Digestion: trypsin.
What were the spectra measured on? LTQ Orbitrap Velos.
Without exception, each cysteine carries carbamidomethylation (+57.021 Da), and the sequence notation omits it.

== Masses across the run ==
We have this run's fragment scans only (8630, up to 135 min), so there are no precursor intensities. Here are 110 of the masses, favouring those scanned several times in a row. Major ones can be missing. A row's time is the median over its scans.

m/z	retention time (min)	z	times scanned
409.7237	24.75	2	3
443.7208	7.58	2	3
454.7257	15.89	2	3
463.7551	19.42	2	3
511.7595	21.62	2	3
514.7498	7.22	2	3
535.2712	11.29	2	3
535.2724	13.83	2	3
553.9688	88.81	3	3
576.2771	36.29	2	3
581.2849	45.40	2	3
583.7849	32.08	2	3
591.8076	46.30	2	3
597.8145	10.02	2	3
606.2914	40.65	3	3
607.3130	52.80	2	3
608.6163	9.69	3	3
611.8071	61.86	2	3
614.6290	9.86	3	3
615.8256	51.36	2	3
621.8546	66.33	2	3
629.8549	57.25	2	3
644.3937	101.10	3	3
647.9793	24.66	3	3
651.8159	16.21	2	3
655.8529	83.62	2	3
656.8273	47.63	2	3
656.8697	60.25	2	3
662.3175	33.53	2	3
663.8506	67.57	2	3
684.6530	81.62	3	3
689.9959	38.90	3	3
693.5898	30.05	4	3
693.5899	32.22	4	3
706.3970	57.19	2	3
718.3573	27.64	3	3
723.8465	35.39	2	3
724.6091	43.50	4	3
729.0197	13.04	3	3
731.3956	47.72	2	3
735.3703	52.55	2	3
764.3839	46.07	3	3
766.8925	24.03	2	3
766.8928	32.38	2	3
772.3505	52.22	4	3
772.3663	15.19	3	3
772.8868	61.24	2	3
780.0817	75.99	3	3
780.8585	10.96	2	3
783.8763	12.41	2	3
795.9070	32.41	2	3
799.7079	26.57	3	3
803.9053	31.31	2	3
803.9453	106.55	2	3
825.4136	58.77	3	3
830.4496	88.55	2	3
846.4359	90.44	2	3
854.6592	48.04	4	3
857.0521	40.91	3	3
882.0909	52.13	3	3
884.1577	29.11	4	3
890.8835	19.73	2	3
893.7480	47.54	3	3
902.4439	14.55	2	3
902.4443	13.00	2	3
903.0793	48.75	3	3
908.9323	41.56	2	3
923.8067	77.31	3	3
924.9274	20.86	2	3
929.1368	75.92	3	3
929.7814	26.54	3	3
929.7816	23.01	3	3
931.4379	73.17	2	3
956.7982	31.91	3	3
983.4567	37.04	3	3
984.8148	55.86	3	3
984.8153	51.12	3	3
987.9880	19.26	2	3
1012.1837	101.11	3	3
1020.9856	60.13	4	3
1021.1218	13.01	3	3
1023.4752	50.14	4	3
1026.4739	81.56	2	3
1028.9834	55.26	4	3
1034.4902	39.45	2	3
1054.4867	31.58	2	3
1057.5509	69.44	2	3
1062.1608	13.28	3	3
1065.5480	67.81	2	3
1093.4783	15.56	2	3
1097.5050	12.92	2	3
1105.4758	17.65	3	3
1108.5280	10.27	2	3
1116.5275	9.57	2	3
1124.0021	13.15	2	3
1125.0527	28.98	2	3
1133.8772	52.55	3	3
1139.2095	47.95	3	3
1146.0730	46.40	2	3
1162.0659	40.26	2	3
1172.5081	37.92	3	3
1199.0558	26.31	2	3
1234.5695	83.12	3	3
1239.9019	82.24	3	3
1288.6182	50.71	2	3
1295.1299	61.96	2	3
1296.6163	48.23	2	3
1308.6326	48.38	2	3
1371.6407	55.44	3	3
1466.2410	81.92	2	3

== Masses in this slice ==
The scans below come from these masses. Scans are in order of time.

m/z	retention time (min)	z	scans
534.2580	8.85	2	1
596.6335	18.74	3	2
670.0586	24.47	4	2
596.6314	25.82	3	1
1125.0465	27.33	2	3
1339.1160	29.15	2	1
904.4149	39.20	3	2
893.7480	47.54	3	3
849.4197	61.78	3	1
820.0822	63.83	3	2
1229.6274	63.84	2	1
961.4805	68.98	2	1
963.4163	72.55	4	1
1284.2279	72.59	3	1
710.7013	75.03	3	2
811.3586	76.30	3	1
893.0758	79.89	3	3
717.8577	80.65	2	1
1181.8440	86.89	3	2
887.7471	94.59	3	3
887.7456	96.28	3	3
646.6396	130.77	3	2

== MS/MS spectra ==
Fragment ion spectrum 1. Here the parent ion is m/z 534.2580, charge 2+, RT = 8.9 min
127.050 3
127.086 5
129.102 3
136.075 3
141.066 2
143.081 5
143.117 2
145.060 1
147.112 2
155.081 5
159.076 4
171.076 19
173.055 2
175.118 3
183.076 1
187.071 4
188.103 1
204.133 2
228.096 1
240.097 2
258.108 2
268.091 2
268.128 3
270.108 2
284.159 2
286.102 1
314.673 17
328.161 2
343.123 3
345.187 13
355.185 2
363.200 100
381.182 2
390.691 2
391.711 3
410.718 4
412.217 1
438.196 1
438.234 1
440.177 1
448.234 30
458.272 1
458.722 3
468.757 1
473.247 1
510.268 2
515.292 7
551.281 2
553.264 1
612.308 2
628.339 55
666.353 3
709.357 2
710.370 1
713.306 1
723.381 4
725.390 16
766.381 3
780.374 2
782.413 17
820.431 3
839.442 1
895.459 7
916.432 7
What each peak is: y1+ +R at 175.118, y3+ +P[Oxidation]G at 345.187, y4+ +I at 458.272, y5+ +G at 515.292, y6+ +P[Oxidation] at 628.339, y6++ at 314.673, y7+ +P at 725.390, y7++ at 363.200, y8+ +G at 782.413, y8++ at 391.711, y9+ +P[Oxidation] at 895.459, y9++ at 448.234, b2+ +GD at 173.055, b3+ +P[Oxidation] at 286.102, b4+ +G at 343.123, b5+ +P at 440.177, y3-NH3+ at 328.161, b3-H2O+ at 268.091, a2+ at 145.060, a3+ at 258.108, int. GP-CO at 127.086, int. P[Oxidation]G-CO at 143.081, int. GP at 155.081, int. P[Oxidation]G at 171.076, int. P[Oxidation]GP at 268.128, int. P[Oxidation]GI at 284.159, int. P[Oxidation]GPP[Oxidation]G at 438.196, int. P[Oxidation]GPP[Oxidation]GI at 551.281
Leading candidate: GDP[Oxidation]GPP[Oxidation]GIP[Oxidation]GR
Probability correct: 75%

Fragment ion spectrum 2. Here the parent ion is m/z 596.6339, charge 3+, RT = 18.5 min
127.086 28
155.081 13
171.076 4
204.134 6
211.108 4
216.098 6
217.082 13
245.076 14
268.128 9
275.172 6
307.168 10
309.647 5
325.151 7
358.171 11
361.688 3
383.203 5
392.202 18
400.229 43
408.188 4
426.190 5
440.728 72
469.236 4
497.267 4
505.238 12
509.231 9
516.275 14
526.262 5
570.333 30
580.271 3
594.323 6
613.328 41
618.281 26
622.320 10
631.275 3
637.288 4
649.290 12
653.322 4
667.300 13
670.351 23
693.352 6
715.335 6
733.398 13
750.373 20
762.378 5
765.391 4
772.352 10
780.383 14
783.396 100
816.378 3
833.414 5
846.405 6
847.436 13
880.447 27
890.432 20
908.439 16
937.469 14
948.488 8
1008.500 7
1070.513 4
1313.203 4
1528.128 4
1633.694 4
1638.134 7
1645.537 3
What each peak is: y2+ +GK at 204.134, y3+ +A at 275.172, y6+ +P[Oxidation]GA at 516.275, y7+ +P at 613.328, y7++ at 307.168, y8+ +G at 670.351, y9+ +P[Oxidation] at 783.396, y9++ at 392.202, y10+ +P at 880.447, y10++ at 440.728, y11+ +G at 937.469, y11++ at 469.236, y12+ +A at 1008.500, b5+ at 426.190, b8+ +PSG at 667.300, b9+ +I at 780.383, b11+ +AG at 908.439, y8-NH3+ at 653.322, b5-H2O+ at 408.188, b6-H2O+ at 505.238, b8-H2O+ at 649.290, b9-H2O+ at 762.378, b10-H2O+ at 833.414, b11-H2O+ at 890.432, int. GP-CO at 127.086, int. GP at 155.081, int. P[Oxidation]G at 171.076, int. PP[Oxidation] at 211.108, int. GPP[Oxidation] at 268.128, int. GPP[Oxidation]G at 325.151, int. PP[Oxidation]GPSG at 509.231
Leading candidate: TGPP[Oxidation]GPSGIAGPP[Oxidation]GPP[Oxidation]GAAGK
Probability correct: 70%

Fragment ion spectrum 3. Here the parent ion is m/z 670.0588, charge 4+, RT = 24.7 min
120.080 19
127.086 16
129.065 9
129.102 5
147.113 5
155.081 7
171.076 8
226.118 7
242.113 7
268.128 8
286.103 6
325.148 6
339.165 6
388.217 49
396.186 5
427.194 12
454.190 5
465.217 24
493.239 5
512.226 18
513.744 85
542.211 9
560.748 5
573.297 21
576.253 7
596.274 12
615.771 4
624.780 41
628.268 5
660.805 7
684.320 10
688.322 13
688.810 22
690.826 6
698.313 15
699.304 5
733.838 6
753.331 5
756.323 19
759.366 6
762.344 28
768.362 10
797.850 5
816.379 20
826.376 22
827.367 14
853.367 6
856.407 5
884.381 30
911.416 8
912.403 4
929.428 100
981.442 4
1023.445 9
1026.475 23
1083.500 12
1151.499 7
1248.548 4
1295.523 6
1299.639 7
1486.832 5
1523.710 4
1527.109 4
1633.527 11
What each peak is: y1+ +K at 147.113, y4+ +P[Oxidation]GA at 388.217, y6+ +GQ at 573.297, y7+ +D at 688.322, y8+ +A at 759.366, y9+ +G at 816.379, y10+ +P[Oxidation] at 929.428, y10++ at 465.217, y11+ +P at 1026.475, y11++ at 513.744, y12+ +G at 1083.500, b2+ +GA at 129.065, b3+ +P[Oxidation] at 242.113, b8+ at 756.323, b9+ +A at 827.367, b10+ +G at 884.381, b11+ +P at 981.442, b13+ +P[Oxidation]G at 1151.499, b13++ at 576.253, b14+ +P at 1248.548, b14++ at 624.780, b16++ +AG at 688.810, b17++ +F at 762.344, b19++ +AG at 826.376, y1-H2O+ at 129.102, y10-H2O+ at 911.416, y10-NH3+ at 912.403, b14-H2O++ at 615.771, b17-H2O++ at 753.331, int. GP-CO at 127.086, int. GP at 155.081, int. P[Oxidation]G at 171.076, int. AGP at 226.118, int. GPP[Oxidation] at 268.128, int. P[Oxidation]GD at 286.103, int. GPP[Oxidation]G at 325.148, int. AGPP[Oxidation] at 339.165, int. P[Oxidation]GPAG at 396.186, int. PP[Oxidation]GAD at 454.190, int. PP[Oxidation]GPAG at 493.239, int. P[Oxidation]GDRGE at 628.268, imm. F at 120.080
Leading candidate: GAP[Oxidation]GDRGEAGPP[Oxidation]GPAGFAGPP[Oxidation]GADGQP[Oxidation]GAK
Probability correct: 65%

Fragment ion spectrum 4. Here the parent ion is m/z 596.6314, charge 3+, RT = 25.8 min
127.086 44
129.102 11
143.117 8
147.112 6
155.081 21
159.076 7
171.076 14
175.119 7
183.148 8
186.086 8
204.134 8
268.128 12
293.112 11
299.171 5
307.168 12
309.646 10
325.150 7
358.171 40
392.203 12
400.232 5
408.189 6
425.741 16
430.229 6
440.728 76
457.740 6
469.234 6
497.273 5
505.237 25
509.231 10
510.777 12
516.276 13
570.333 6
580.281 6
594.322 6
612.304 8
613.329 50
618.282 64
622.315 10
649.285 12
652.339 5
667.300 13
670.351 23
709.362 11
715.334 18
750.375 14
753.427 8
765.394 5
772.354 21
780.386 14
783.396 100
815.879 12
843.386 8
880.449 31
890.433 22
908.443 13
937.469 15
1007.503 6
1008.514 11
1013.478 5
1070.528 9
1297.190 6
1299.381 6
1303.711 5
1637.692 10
What each peak is: y1+ +K at 147.112, y2+ +G at 204.134, y6+ at 516.276, y7+ +P at 613.329, y7++ at 307.168, y8+ +G at 670.351, y9+ +P[Oxidation] at 783.396, y9++ at 392.203, y10+ +P at 880.449, y10++ at 440.728, y11+ +G at 937.469, y11++ at 469.234, y12+ +A at 1008.514, b2+ +TG at 159.076, b8+ at 667.300, b9+ +I at 780.386, b11+ +AG at 908.443, y1-H2O+ at 129.102, b5-H2O+ at 408.189, b6-H2O+ at 505.237, b11-H2O+ at 890.433, int. GP-CO at 127.086, int. GP at 155.081, int. P[Oxidation]G at 171.076, int. GPP[Oxidation] at 268.128, int. GIAG at 299.171, int. GPP[Oxidation]G at 325.150, int. PP[Oxidation]GPSG at 509.231
Leading candidate: TGPP[Oxidation]GPSGIAGPP[Oxidation]GPP[Oxidation]GAAGK
Probability correct: 70%

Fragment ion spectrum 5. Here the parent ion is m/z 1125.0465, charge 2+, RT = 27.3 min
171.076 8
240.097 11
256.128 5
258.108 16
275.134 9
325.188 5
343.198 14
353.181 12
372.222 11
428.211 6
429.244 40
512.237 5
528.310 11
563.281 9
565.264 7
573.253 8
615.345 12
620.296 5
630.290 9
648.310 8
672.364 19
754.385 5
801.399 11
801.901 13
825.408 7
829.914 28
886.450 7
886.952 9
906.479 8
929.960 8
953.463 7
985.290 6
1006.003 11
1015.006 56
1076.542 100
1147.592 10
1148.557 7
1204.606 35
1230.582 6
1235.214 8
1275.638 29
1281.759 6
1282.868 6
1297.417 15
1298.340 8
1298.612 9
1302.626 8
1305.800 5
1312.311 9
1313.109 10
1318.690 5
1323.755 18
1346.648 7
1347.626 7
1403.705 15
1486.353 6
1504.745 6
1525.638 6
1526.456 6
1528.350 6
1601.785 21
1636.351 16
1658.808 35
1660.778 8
What each peak is: nothing assigned
Leading candidate: not identified

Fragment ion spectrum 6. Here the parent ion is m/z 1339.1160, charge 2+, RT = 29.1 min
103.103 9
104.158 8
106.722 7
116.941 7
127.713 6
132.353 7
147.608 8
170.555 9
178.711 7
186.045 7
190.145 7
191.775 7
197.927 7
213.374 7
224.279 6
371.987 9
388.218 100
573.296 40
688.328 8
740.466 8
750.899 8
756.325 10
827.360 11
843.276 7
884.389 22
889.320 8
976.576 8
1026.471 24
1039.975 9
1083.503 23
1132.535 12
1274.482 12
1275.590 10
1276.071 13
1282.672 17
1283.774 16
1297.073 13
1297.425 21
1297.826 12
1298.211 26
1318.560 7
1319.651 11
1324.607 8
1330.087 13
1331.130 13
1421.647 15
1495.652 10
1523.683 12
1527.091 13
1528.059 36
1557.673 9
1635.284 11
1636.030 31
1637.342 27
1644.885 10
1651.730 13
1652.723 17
What each peak is: y4+ at 388.218, y6+ +GQ at 573.296, y7+ +D at 688.328, y12+ at 1083.503, y25++ at 1132.535, b8+ at 756.325, b9+ +A at 827.360, b10+ +G at 884.389, b17+ at 1523.683, b19+ +AG at 1651.730, b19+ isotope at 1652.723
Leading candidate: GAP[Oxidation]GDRGEAGPP[Oxidation]GPAGFAGPP[Oxidation]GADGQP[Oxidation]GAK
Probability correct: 35%

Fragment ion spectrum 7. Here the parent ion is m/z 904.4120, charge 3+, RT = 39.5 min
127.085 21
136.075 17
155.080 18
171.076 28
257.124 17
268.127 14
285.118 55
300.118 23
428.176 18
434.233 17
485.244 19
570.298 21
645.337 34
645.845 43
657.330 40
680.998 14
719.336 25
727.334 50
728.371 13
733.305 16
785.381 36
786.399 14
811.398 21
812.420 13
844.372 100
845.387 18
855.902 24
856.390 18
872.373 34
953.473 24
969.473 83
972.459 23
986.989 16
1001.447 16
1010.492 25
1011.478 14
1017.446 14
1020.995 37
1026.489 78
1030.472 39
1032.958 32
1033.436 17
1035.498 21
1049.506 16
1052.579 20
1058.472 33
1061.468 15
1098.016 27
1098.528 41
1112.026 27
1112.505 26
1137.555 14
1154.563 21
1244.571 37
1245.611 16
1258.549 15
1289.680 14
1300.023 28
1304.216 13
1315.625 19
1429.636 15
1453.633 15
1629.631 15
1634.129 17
What each peak is: y6+ at 570.298, y7+ +S at 657.330, y8+ +A at 728.371, y9+ +G at 785.381, y11+ +PS at 969.473, y11++ at 485.244, y12+ +G at 1026.489, y13+ +Q at 1154.563, y16++ +P[Oxidation]GE at 727.334, y19++ +P[Oxidation]GS at 855.902, y23++ at 1032.958, y24++ +G at 1061.468, b14+ at 1258.549, int. GPP[Oxidation] at 268.127, int. P[Oxidation]GE at 300.118, int. P[Oxidation]GEQ at 428.176
Leading candidate: GFSGLQGPP[Oxidation]GSP[Oxidation]GSP[Oxidation]GEQGPSGASGP[Oxidation]AGPR
Probability correct: 15%
Also possible: GFSGLQGPP[Oxidation]GSP[Oxidation]GSP[Oxidation]GEQGPSGASGPAGP[Oxidation]R [15%]

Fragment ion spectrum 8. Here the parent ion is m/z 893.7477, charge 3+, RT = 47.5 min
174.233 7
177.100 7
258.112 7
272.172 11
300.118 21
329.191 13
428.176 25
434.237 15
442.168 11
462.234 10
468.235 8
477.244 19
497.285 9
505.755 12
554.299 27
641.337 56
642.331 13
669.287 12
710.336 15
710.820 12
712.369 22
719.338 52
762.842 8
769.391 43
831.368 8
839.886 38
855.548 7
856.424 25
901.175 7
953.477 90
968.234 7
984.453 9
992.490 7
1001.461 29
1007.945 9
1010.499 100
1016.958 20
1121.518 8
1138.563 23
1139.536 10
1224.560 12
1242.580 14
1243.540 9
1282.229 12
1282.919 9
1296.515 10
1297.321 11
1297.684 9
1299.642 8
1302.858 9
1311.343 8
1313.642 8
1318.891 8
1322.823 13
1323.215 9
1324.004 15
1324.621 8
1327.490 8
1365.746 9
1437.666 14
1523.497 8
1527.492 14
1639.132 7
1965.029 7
What each peak is: y2+ +PR at 272.172, y3+ +G at 329.191, y5+ +PA at 497.285, y6+ +G at 554.299, y7+ +S at 641.337, y8+ +A at 712.369, y9+ +G at 769.391, y10+ +S at 856.424, y11+ +P at 953.477, y11++ at 477.244, y12+ +G at 1010.499, y12++ at 505.755, y13+ +Q at 1138.563, y15+ +GE at 1324.621, y16+ +P[Oxidation] at 1437.666, y16++ at 719.338, y17++ +S at 762.842, y19++ +PG at 839.886, y23++ at 1016.958, b5+ at 462.234, b11+ at 1001.461, b14+ +PGS at 1242.580, y11-H2O++ at 468.235, y12-H2O+ at 992.490, y13-NH3+ at 1121.518, y16-H2O++ at 710.336, y16-NH3++ at 710.820, y19-NH3++ at 831.368, y23-H2O++ at 1007.945, b11-NH3+ at 984.453, b14-H2O+ at 1224.560, a2+ at 177.100, a5+ at 434.237, int. P[Oxidation]GE at 300.118, int. P[Oxidation]GEQ at 428.176
Leading candidate: GFSGLQGPP[Oxidation]GSPGSP[Oxidation]GEQGPSGASGPAGPR
Probability correct: 70%

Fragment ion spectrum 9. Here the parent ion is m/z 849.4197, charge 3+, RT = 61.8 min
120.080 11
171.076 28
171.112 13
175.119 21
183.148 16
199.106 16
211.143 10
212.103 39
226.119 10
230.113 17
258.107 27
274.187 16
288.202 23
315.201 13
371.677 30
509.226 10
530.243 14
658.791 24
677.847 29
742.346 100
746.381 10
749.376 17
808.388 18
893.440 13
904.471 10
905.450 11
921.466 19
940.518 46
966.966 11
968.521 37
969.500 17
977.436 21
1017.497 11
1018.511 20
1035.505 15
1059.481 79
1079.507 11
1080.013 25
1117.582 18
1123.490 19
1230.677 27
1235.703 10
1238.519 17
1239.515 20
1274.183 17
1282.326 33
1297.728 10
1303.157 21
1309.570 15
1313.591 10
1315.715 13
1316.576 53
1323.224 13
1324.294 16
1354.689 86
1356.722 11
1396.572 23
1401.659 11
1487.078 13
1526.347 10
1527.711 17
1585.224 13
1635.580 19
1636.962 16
What each peak is: y1+ +R at 175.119, y7+ at 742.346, y7++ at 371.677, y10+ +P[Oxidation]GF at 1059.481, y10++ at 530.243, y13+ +P[Oxidation]GS at 1316.576, y13++ at 658.791, y20++ at 977.436, b12+ at 1117.582, b13+ +L at 1230.677, int. GAE at 258.107, imm. F at 120.080
Leading candidate: IVPLP[Oxidation]GPP[Oxidation]GAEGLP[Oxidation]GSP[Oxidation]GFP[Oxidation]GPQGDR
Probability correct: 30%

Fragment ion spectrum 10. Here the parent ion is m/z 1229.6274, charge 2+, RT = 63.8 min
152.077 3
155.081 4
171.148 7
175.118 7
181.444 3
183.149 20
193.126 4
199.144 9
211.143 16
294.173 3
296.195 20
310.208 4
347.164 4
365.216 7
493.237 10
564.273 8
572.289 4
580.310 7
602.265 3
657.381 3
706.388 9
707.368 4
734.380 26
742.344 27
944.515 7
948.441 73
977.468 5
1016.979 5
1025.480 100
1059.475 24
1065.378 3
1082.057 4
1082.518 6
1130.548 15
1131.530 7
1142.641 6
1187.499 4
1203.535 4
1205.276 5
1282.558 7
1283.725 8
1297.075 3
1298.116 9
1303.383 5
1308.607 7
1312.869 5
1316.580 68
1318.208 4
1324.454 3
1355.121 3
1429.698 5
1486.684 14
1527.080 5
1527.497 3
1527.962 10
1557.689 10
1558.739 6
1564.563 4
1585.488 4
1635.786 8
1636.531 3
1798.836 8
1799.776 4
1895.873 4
What each peak is: y1+ +R at 175.118, y3+ +GD at 347.164, y7+ at 742.344, y10+ +P[Oxidation]GF at 1059.475, y12+ +GS at 1203.535, y13+ +P[Oxidation] at 1316.580, y15+ +GL at 1486.684, y19+ at 1798.836, y20+ +P at 1895.873, y20++ at 948.441, y22++ +PG at 1025.480, y24++ +PL at 1130.548, b2+ +VV at 199.144, b3+ +P at 296.195, b13+ at 1142.641, y22-NH3++ at 1016.979, a2+ at 171.148, int. PG at 155.081, int. PL-CO at 183.149, int. PL at 211.143, int. PLPG at 365.216, int. PGPP[Oxidation]GA at 493.237
Leading candidate: VVPLPGPP[Oxidation]GAAGLP[Oxidation]GSP[Oxidation]GFP[Oxidation]GPQGDR
Probability correct: 35%

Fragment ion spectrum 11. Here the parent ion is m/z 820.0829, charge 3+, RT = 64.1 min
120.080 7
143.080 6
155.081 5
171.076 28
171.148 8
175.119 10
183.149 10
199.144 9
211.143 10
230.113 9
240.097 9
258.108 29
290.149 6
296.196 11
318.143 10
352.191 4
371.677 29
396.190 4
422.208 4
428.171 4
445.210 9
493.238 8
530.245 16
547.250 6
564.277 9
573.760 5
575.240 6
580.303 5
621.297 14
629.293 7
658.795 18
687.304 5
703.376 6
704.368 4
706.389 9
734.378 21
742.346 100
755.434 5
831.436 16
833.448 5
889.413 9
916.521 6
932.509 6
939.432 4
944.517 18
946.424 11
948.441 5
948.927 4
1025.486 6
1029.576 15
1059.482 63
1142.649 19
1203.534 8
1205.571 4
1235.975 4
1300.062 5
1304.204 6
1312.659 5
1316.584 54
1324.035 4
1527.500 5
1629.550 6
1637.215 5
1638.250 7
What each peak is: y1+ +R at 175.119, y6+ at 629.293, y7+ +P[Oxidation] at 742.346, y7++ at 371.677, y8+ +F at 889.413, y8++ at 445.210, y10+ +P[Oxidation]G at 1059.482, y10++ at 530.245, y11++ +S at 573.760, y12+ +G at 1203.534, y13+ +P[Oxidation] at 1316.584, y13++ at 658.795, y20++ at 948.441, y22++ +PG at 1025.486, b2+ +VV at 199.144, b3+ +P at 296.196, b12+ at 1029.576, b13+ +L at 1142.649, y20-H2O++ at 939.432, a2+ at 171.148, int. AA at 143.080, int. PG at 155.081, int. P[Oxidation]G at 171.076, int. PL-CO at 183.149, int. PL at 211.143, int. P[Oxidation]GS-H2O at 240.097, int. P[Oxidation]GS at 258.108, int. P[Oxidation]GF at 318.143, int. P[Oxidation]GPQ at 396.190, int. PGPP[Oxidation]GA at 493.238, int. P[Oxidation]GSP[Oxidation]GF at 575.240, imm. F at 120.080
Leading candidate: VVPLPGPP[Oxidation]GAAGLP[Oxidation]GSP[Oxidation]GFP[Oxidation]GPQGDR
Probability correct: 60%
Also possible: VVPLP[Oxidation]GPPGAAGLP[Oxidation]GSP[Oxidation]GFP[Oxidation]GPQGDR [10%]

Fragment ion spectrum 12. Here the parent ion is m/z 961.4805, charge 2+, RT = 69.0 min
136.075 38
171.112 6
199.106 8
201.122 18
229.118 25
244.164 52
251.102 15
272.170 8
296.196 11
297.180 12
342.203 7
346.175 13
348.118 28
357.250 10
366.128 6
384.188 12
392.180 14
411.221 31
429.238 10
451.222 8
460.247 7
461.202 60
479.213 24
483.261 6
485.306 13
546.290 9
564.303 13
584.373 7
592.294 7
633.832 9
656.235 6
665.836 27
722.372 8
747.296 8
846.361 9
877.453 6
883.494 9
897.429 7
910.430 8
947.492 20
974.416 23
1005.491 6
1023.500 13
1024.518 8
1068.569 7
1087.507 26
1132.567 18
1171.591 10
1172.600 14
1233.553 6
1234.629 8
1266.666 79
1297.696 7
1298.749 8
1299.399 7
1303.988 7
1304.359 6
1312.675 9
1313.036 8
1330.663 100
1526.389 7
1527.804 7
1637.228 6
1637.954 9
What each peak is: y2+ +PK at 244.164, y3+ +L at 357.250, y4+ +Q at 485.306, y5+ +V at 584.373, y8+ +SM[Oxidation]E at 947.492, y10+ +GQ at 1132.567, y12+ +PT at 1330.663, y12++ at 665.836, y13++ +L at 722.372, b2+ +LN[Deamidated] at 229.118, b3+ +Y at 392.180, b4+ +S at 479.213, b5+ +L at 592.294, y10-CH4SO+ at 1068.569, y12-CH4SO+ at 1266.666, y12-CH4SO++ at 633.832, b4-H2O+ at 461.202, a2+ at 201.122, a5+ at 564.303, int. PT-CO at 171.112, int. PT at 199.106, int. YS at 251.102, int. N[Deamidated]YS-H2O at 348.118, int. N[Deamidated]YS at 366.128, int. PTGQ at 384.188, imm. Y at 136.075
Leading candidate: LN[Deamidated]YSLPTGQSM[Oxidation]EVQLPK
Probability correct: 98%

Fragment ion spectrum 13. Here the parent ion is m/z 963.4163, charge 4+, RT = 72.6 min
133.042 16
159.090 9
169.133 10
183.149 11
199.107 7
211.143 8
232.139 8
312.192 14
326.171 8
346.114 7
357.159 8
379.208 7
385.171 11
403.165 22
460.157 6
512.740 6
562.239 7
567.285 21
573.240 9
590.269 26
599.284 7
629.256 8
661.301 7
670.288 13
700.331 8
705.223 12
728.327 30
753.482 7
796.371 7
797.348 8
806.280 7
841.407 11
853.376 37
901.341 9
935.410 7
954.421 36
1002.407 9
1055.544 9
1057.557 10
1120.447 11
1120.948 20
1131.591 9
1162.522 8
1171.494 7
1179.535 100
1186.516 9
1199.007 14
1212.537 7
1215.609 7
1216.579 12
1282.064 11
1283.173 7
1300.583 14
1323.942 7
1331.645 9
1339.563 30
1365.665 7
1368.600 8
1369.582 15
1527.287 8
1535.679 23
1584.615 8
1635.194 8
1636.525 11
What each peak is: y2+ +GR at 232.139, y3+ +F at 379.208, y5+ +TS at 567.285, y9+ at 853.376, y10+ +T at 954.421, y12+ +PQ at 1179.535, y12++ at 590.269, y13+ +C at 1339.563, y13++ at 670.288, y15+ +PV at 1535.679, y21++ at 1120.447, y26++ at 1368.600, b3+ +IEC at 403.165, b5+ +PE at 629.256, b6+ +V at 728.327, b7+ +L at 841.407, b10+ +NCA at 1186.516, y12-NH3+ at 1162.522, a6+ at 700.331, int. PI-CO at 183.149, int. TP at 199.107, int. PI at 211.143, int. PIT at 312.192, int. PEV at 326.171, int. NCA at 346.114, int. CPV at 357.159, int. PTGE at 385.171, int. NCAN at 460.157, imm. C(cam) at 133.042, y21++ isotope at 1120.948
Leading candidate: IECPEVLNCANPITPTGECCPVCPQTGGGDTSFGR
Probability correct: 99%

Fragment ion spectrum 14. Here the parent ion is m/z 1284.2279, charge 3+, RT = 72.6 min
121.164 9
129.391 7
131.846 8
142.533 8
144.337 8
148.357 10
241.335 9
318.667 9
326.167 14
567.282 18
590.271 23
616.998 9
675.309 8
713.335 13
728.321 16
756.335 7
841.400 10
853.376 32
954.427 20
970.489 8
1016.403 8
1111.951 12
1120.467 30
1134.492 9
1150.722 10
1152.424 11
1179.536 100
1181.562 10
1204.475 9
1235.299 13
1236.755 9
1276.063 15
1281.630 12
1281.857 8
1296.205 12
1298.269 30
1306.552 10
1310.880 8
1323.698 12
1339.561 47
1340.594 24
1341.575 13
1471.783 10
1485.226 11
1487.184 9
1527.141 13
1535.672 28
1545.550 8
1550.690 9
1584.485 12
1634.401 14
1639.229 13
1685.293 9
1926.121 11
Same neutral mass as scan 13, at another charge and at about the same time. Recurring here: scan 13's y5+, y9+, y10+, y12+, y12++, y13+, y15+ and y21++.
What each peak is: y5+ at 567.282, y9+ at 853.376, y10+ +T at 954.427, y12+ +PQ at 1179.536, y12++ at 590.271, y13+ +C at 1339.561, y15+ +PV at 1535.672, y21++ at 1120.467, y24++ +PIT at 1276.063, b6+ at 728.321, b7+ +L at 841.400, y21-NH3++ at 1111.951
Leading candidate: IECPEVLNCANPITPTGECCPVCPQTGGGDTSFGR
Probability correct: 90%

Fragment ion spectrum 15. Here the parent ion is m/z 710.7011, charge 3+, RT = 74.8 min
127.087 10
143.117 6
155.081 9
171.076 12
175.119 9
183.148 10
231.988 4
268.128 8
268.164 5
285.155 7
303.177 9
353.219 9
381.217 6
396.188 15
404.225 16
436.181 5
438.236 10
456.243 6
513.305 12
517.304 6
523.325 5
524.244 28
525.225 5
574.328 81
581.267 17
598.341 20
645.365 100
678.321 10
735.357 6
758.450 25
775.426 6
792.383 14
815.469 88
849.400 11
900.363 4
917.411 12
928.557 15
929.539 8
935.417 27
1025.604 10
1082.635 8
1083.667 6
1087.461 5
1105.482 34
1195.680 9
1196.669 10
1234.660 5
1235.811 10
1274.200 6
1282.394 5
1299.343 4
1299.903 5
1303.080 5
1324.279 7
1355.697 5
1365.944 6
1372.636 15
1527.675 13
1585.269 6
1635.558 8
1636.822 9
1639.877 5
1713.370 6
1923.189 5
What each peak is: nothing assigned
Leading candidate: no confident match

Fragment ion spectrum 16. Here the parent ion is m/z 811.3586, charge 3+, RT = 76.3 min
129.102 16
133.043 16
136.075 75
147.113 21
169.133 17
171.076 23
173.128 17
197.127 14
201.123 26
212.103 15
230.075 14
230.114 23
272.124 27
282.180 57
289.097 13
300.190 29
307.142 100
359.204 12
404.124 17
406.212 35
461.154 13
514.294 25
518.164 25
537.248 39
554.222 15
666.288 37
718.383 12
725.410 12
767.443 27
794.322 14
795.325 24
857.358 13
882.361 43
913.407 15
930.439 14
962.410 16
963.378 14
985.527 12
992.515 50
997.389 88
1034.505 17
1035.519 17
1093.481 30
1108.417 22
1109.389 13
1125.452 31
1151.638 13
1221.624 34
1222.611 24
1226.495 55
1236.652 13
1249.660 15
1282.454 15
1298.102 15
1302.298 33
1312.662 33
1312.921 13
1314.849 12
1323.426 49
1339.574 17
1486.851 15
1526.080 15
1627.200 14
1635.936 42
What each peak is: y1+ +K at 147.113, y2+ +C at 307.142, y3+ +V at 406.212, y4+ +M at 537.248, y5+ +E at 666.288, y6+ +E at 795.325, y7+ +S at 882.361, y8+ +D at 997.389, y9+ +Q at 1125.452, y10+ +T at 1226.495, y11+ +L at 1339.574, b2+ +LS at 201.123, b3+ +V at 300.190, b8+ at 930.439, b9+ +Y at 1093.481, y1-H2O+ at 129.102, y9-NH3+ at 1108.417, y9-H2O++ at 554.222, y14-H2O++ at 857.358, b3-H2O+ at 282.180, b8-NH3+ at 913.407, a2+ at 173.128, int. TQ-H2O at 212.103, int. DN at 230.075, int. TQ at 230.114, int. CQ at 289.097, int. CQD at 404.124, int. CQDN at 518.164, imm. C(cam) at 133.043, imm. Y at 136.075
Leading candidate: LSVLCQDNYLTQDSEEMVCK
Probability correct: 99%

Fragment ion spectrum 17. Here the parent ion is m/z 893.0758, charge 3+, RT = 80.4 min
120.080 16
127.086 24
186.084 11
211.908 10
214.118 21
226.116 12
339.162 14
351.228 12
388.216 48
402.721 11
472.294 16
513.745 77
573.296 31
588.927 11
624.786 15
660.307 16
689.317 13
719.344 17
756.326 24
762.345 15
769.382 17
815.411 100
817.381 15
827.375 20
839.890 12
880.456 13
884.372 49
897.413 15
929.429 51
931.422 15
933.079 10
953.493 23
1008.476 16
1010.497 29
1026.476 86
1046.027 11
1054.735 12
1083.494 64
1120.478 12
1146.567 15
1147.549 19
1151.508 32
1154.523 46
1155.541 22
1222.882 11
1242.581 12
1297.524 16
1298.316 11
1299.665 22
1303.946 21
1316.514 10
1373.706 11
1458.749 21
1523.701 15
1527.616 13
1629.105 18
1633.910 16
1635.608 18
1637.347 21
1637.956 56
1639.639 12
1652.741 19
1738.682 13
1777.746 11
What each peak is: y4+ at 388.216, y6+ +GQ at 573.296, y10+ at 929.429, y11+ +P at 1026.476, y11++ at 513.745, y12+ +G at 1083.494, y13+ +A at 1154.523, y20++ at 897.413, b8+ at 756.326, b9+ +A at 827.375, b10+ +G at 884.372, b13+ +PP[Oxidation]G at 1151.508, b14++ +P at 624.786, b15++ +A at 660.307, b17+ +GF at 1523.701, b17++ at 762.345, b21++ at 931.422, y11-H2O+ at 1008.476, y19-H2O++ at 839.890, b19-H2O++ at 817.381, a3+ at 214.118, int. AGP at 226.116, int. AGPP[Oxidation] at 339.162, imm. F at 120.080
Leading candidate: GAP[Oxidation]GDRGEAGPP[Oxidation]GPAGFAGPP[Oxidation]GADGQP[Oxidation]GAK
Probability correct: 35%

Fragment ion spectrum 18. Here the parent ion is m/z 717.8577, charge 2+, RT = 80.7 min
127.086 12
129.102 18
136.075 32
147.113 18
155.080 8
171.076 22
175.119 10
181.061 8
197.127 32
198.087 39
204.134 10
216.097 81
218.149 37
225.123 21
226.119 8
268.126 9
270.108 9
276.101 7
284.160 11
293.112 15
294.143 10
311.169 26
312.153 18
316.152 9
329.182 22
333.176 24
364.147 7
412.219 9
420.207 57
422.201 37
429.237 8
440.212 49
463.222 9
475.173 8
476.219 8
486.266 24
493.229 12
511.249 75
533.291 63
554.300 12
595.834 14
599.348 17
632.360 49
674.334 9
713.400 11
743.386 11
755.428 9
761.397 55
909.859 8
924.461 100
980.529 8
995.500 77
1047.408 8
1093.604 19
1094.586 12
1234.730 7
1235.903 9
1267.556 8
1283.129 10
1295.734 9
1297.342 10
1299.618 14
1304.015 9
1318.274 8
What each peak is: y1+ +K at 147.113, y2+ +A at 218.149, y3+ +D at 333.176, y4+ +S at 420.207, y5+ +L at 533.291, y6+ +V at 632.360, y7+ +E at 761.397, y8+ +Y at 924.461, y9+ +A at 995.500, b2+ +[Gln->pyro-Glu]-QI at 225.123, b3+ +S at 312.153, b4+ +Q at 440.212, b5+ +A at 511.249, y1-H2O+ at 129.102, y3-NH3+ at 316.152, y7-H2O+ at 743.386, b3-H2O+ at 294.143, b4-H2O+ at 422.201, a2+ at 197.127, a3+ at 284.160, a4+ at 412.219, int. SQ-H2O at 198.087, int. SQ at 216.097, int. YE at 293.112, int. ISQ-H2O at 311.169, int. ISQ at 329.182, int. AYE at 364.147, imm. Y at 136.075
Leading candidate: [Gln->pyro-Glu]-QISQAYEVLSDAK
Probability correct: 99%

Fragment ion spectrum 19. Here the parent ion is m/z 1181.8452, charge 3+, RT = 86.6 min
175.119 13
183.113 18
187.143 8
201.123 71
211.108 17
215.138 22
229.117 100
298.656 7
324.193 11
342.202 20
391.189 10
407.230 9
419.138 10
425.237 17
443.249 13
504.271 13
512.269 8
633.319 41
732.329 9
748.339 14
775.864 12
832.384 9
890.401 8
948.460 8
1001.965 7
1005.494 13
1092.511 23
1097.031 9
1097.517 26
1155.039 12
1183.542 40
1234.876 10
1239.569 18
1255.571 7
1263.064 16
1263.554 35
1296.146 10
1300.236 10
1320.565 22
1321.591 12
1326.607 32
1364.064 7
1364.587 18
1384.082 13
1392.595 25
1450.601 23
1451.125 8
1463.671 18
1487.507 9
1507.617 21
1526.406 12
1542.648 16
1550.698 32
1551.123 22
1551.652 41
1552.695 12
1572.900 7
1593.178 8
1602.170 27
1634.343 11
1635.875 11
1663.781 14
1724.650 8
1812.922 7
What each peak is: y1+ +R at 175.119, y3+ +SE at 391.189, y4+ +L at 504.271, y5+ +E at 633.319, y6+ +D at 748.339, y8+ +SL at 948.460, y9+ +G at 1005.494, y10+ +S at 1092.511, y11+ +F at 1239.569, y12+ +S at 1326.607, y13+ +H at 1463.671, y13++ at 732.329, y14+ +S at 1550.698, y14++ at 775.864, y15+ +I at 1663.781, y15++ at 832.384, y20++ at 1097.031, y23++ +CGD at 1263.064, y24++ +D at 1320.565, y25++ +S at 1364.064, y26++ +G at 1392.595, y28++ +DD at 1507.617, y29++ +S at 1551.123, b2+ +EV at 229.117, b3+ +I at 342.202, b4+ +T at 443.249, y18-H2O++ at 1001.965, y26-NH3++ at 1384.082, y29-NH3++ at 1542.648, y30-NH3++ at 1593.178, b2-H2O+ at 211.108, b3-H2O+ at 324.193, b4-H2O+ at 425.237, b5-H2O+ at 512.269, a2+ at 201.123, int. IT-CO at 187.143, int. IT at 215.138, int. TSDD at 419.138
Leading candidate: EVITSDDGSDCGDATELDISHSFSGSLDELSER
Probability correct: 99%

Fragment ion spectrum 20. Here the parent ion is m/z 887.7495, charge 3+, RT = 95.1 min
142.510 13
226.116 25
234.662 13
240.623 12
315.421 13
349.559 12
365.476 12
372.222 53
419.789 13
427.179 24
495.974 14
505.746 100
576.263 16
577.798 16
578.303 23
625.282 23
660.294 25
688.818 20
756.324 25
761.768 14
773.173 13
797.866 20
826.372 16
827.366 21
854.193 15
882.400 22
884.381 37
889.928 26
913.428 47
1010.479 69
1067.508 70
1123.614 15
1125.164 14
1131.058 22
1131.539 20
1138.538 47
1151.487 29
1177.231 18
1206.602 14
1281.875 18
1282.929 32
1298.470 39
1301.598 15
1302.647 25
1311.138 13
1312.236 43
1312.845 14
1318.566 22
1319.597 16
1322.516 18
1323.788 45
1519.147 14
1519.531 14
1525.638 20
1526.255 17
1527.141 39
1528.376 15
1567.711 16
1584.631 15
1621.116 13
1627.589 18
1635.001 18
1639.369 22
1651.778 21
What each peak is: y4+ at 372.222, y10+ at 913.428, y11+ +P at 1010.479, y11++ at 505.746, y12+ +G at 1067.508, y13+ +A at 1138.538, b8+ at 756.324, b9+ +A at 827.366, b10+ +G at 884.381, b13+ +PP[Oxidation]G at 1151.487, b13++ at 576.263, b15+ +PA at 1319.597, b15++ at 660.294, b16++ +G at 688.818, b18++ +FA at 797.866, b19+ +G at 1651.778, b19++ at 826.372, b15-H2O+ at 1301.598, int. QP at 226.116
Leading candidate: GAP[Oxidation]GDRGEAGPP[Oxidation]GPAGFAGPP[Oxidation]GADGQPGAK
Probability correct: 35%

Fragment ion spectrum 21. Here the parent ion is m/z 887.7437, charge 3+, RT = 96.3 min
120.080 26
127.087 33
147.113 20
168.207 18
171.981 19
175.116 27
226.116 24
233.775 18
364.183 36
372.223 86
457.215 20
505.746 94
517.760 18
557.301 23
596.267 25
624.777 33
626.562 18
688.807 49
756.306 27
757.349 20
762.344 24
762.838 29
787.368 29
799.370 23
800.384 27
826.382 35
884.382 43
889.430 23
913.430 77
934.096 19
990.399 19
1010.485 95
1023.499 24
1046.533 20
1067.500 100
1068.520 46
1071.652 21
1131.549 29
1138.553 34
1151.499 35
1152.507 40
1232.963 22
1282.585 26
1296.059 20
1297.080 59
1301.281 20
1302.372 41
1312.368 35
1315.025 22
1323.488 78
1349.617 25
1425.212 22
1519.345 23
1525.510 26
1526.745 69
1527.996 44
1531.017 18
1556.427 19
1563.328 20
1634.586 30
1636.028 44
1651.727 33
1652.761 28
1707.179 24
What each peak is: y1+ +K at 147.113, y4+ +PGA at 372.223, y6+ +GQ at 557.301, y9+ +GAD at 800.384, y10+ +P[Oxidation] at 913.430, y10++ at 457.215, y11+ +P at 1010.485, y11++ at 505.746, y12+ +G at 1067.500, y13+ +A at 1138.553, y20++ at 889.430, b10+ at 884.382, b13+ +PP[Oxidation]G at 1151.499, b14++ +P at 624.777, b16++ +AG at 688.807, b17++ +F at 762.344, b19+ +AG at 1651.727, b19++ at 826.382, int. QP at 226.116, imm. F at 120.080, b13+ isotope at 1152.507
Leading candidate: GAP[Oxidation]GDRGEAGPP[Oxidation]GPAGFAGPP[Oxidation]GADGQPGAK
Probability correct: 35%

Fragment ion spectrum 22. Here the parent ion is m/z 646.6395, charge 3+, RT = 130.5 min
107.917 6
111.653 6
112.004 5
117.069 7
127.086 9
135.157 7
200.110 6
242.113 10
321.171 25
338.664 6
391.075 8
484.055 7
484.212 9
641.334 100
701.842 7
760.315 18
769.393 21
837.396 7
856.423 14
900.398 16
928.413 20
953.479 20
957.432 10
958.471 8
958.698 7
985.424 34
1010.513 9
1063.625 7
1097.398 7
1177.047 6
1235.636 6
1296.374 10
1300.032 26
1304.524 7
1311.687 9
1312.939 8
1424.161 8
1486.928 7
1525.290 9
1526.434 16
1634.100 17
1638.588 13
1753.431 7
What each peak is: y7+ at 641.334, y7++ at 321.171, y9+ +GA at 769.393, y10+ +S at 856.423, y11+ +P at 953.479, y12+ +G at 1010.513, b8+ at 760.315, b10+ +PA at 928.413, b11+ +G at 985.424, b11-H2O++ at 484.212, a11+ at 957.432, int. GPS at 242.113
Leading candidate: SGDRGETGPAGPSGAP[Oxidation]GPAGAR
Probability correct: 35%

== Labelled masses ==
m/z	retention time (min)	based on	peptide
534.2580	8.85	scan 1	GDP[Oxidation]GPP[Oxidation]GIP[Oxidation]GR (uncertain)
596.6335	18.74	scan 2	TGPP[Oxidation]GPSGIAGPP[Oxidation]GPP[Oxidation]GAAGK (uncertain)
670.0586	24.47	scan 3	GAP[Oxidation]GDRGEAGPP[Oxidation]GPAGFAGPP[Oxidation]GADGQP[Oxidation]GAK (uncertain)
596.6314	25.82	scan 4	TGPP[Oxidation]GPSGIAGPP[Oxidation]GPP[Oxidation]GAAGK (uncertain)
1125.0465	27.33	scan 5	unknown
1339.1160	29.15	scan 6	GAP[Oxidation]GDRGEAGPP[Oxidation]GPAGFAGPP[Oxidation]GADGQP[Oxidation]GAK (only a guess)
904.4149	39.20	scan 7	GFSGLQGPP[Oxidation]GSP[Oxidation]GSP[Oxidation]GEQGPSGASGP[Oxidation]AGPR (only a guess)
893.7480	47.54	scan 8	GFSGLQGPP[Oxidation]GSPGSP[Oxidation]GEQGPSGASGPAGPR (uncertain)
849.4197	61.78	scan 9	IVPLP[Oxidation]GPP[Oxidation]GAEGLP[Oxidation]GSP[Oxidation]GFP[Oxidation]GPQGDR (only a guess)
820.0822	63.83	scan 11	VVPLPGPP[Oxidation]GAAGLP[Oxidation]GSP[Oxidation]GFP[Oxidation]GPQGDR (uncertain)
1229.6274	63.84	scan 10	VVPLPGPP[Oxidation]GAAGLP[Oxidation]GSP[Oxidation]GFP[Oxidation]GPQGDR (only a guess)
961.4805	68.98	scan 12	LN[Deamidated]YSLPTGQSM[Oxidation]EVQLPK
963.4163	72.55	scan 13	IECPEVLNCANPITPTGECCPVCPQTGGGDTSFGR
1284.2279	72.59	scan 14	IECPEVLNCANPITPTGECCPVCPQTGGGDTSFGR
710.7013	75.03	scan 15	unknown
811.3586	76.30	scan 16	LSVLCQDNYLTQDSEEMVCK
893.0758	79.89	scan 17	GAP[Oxidation]GDRGEAGPP[Oxidation]GPAGFAGPP[Oxidation]GADGQP[Oxidation]GAK (only a guess)
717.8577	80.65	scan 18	[Gln->pyro-Glu]-QISQAYEVLSDAK
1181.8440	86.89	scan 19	EVITSDDGSDCGDATELDISHSFSGSLDELSER
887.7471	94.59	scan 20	GAP[Oxidation]GDRGEAGPP[Oxidation]GPAGFAGPP[Oxidation]GADGQPGAK (only a guess)
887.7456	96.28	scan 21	GAP[Oxidation]GDRGEAGPP[Oxidation]GPAGFAGPP[Oxidation]GADGQPGAK (only a guess)
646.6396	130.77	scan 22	SGDRGETGPAGPSGAP[Oxidation]GPAGAR (only a guess)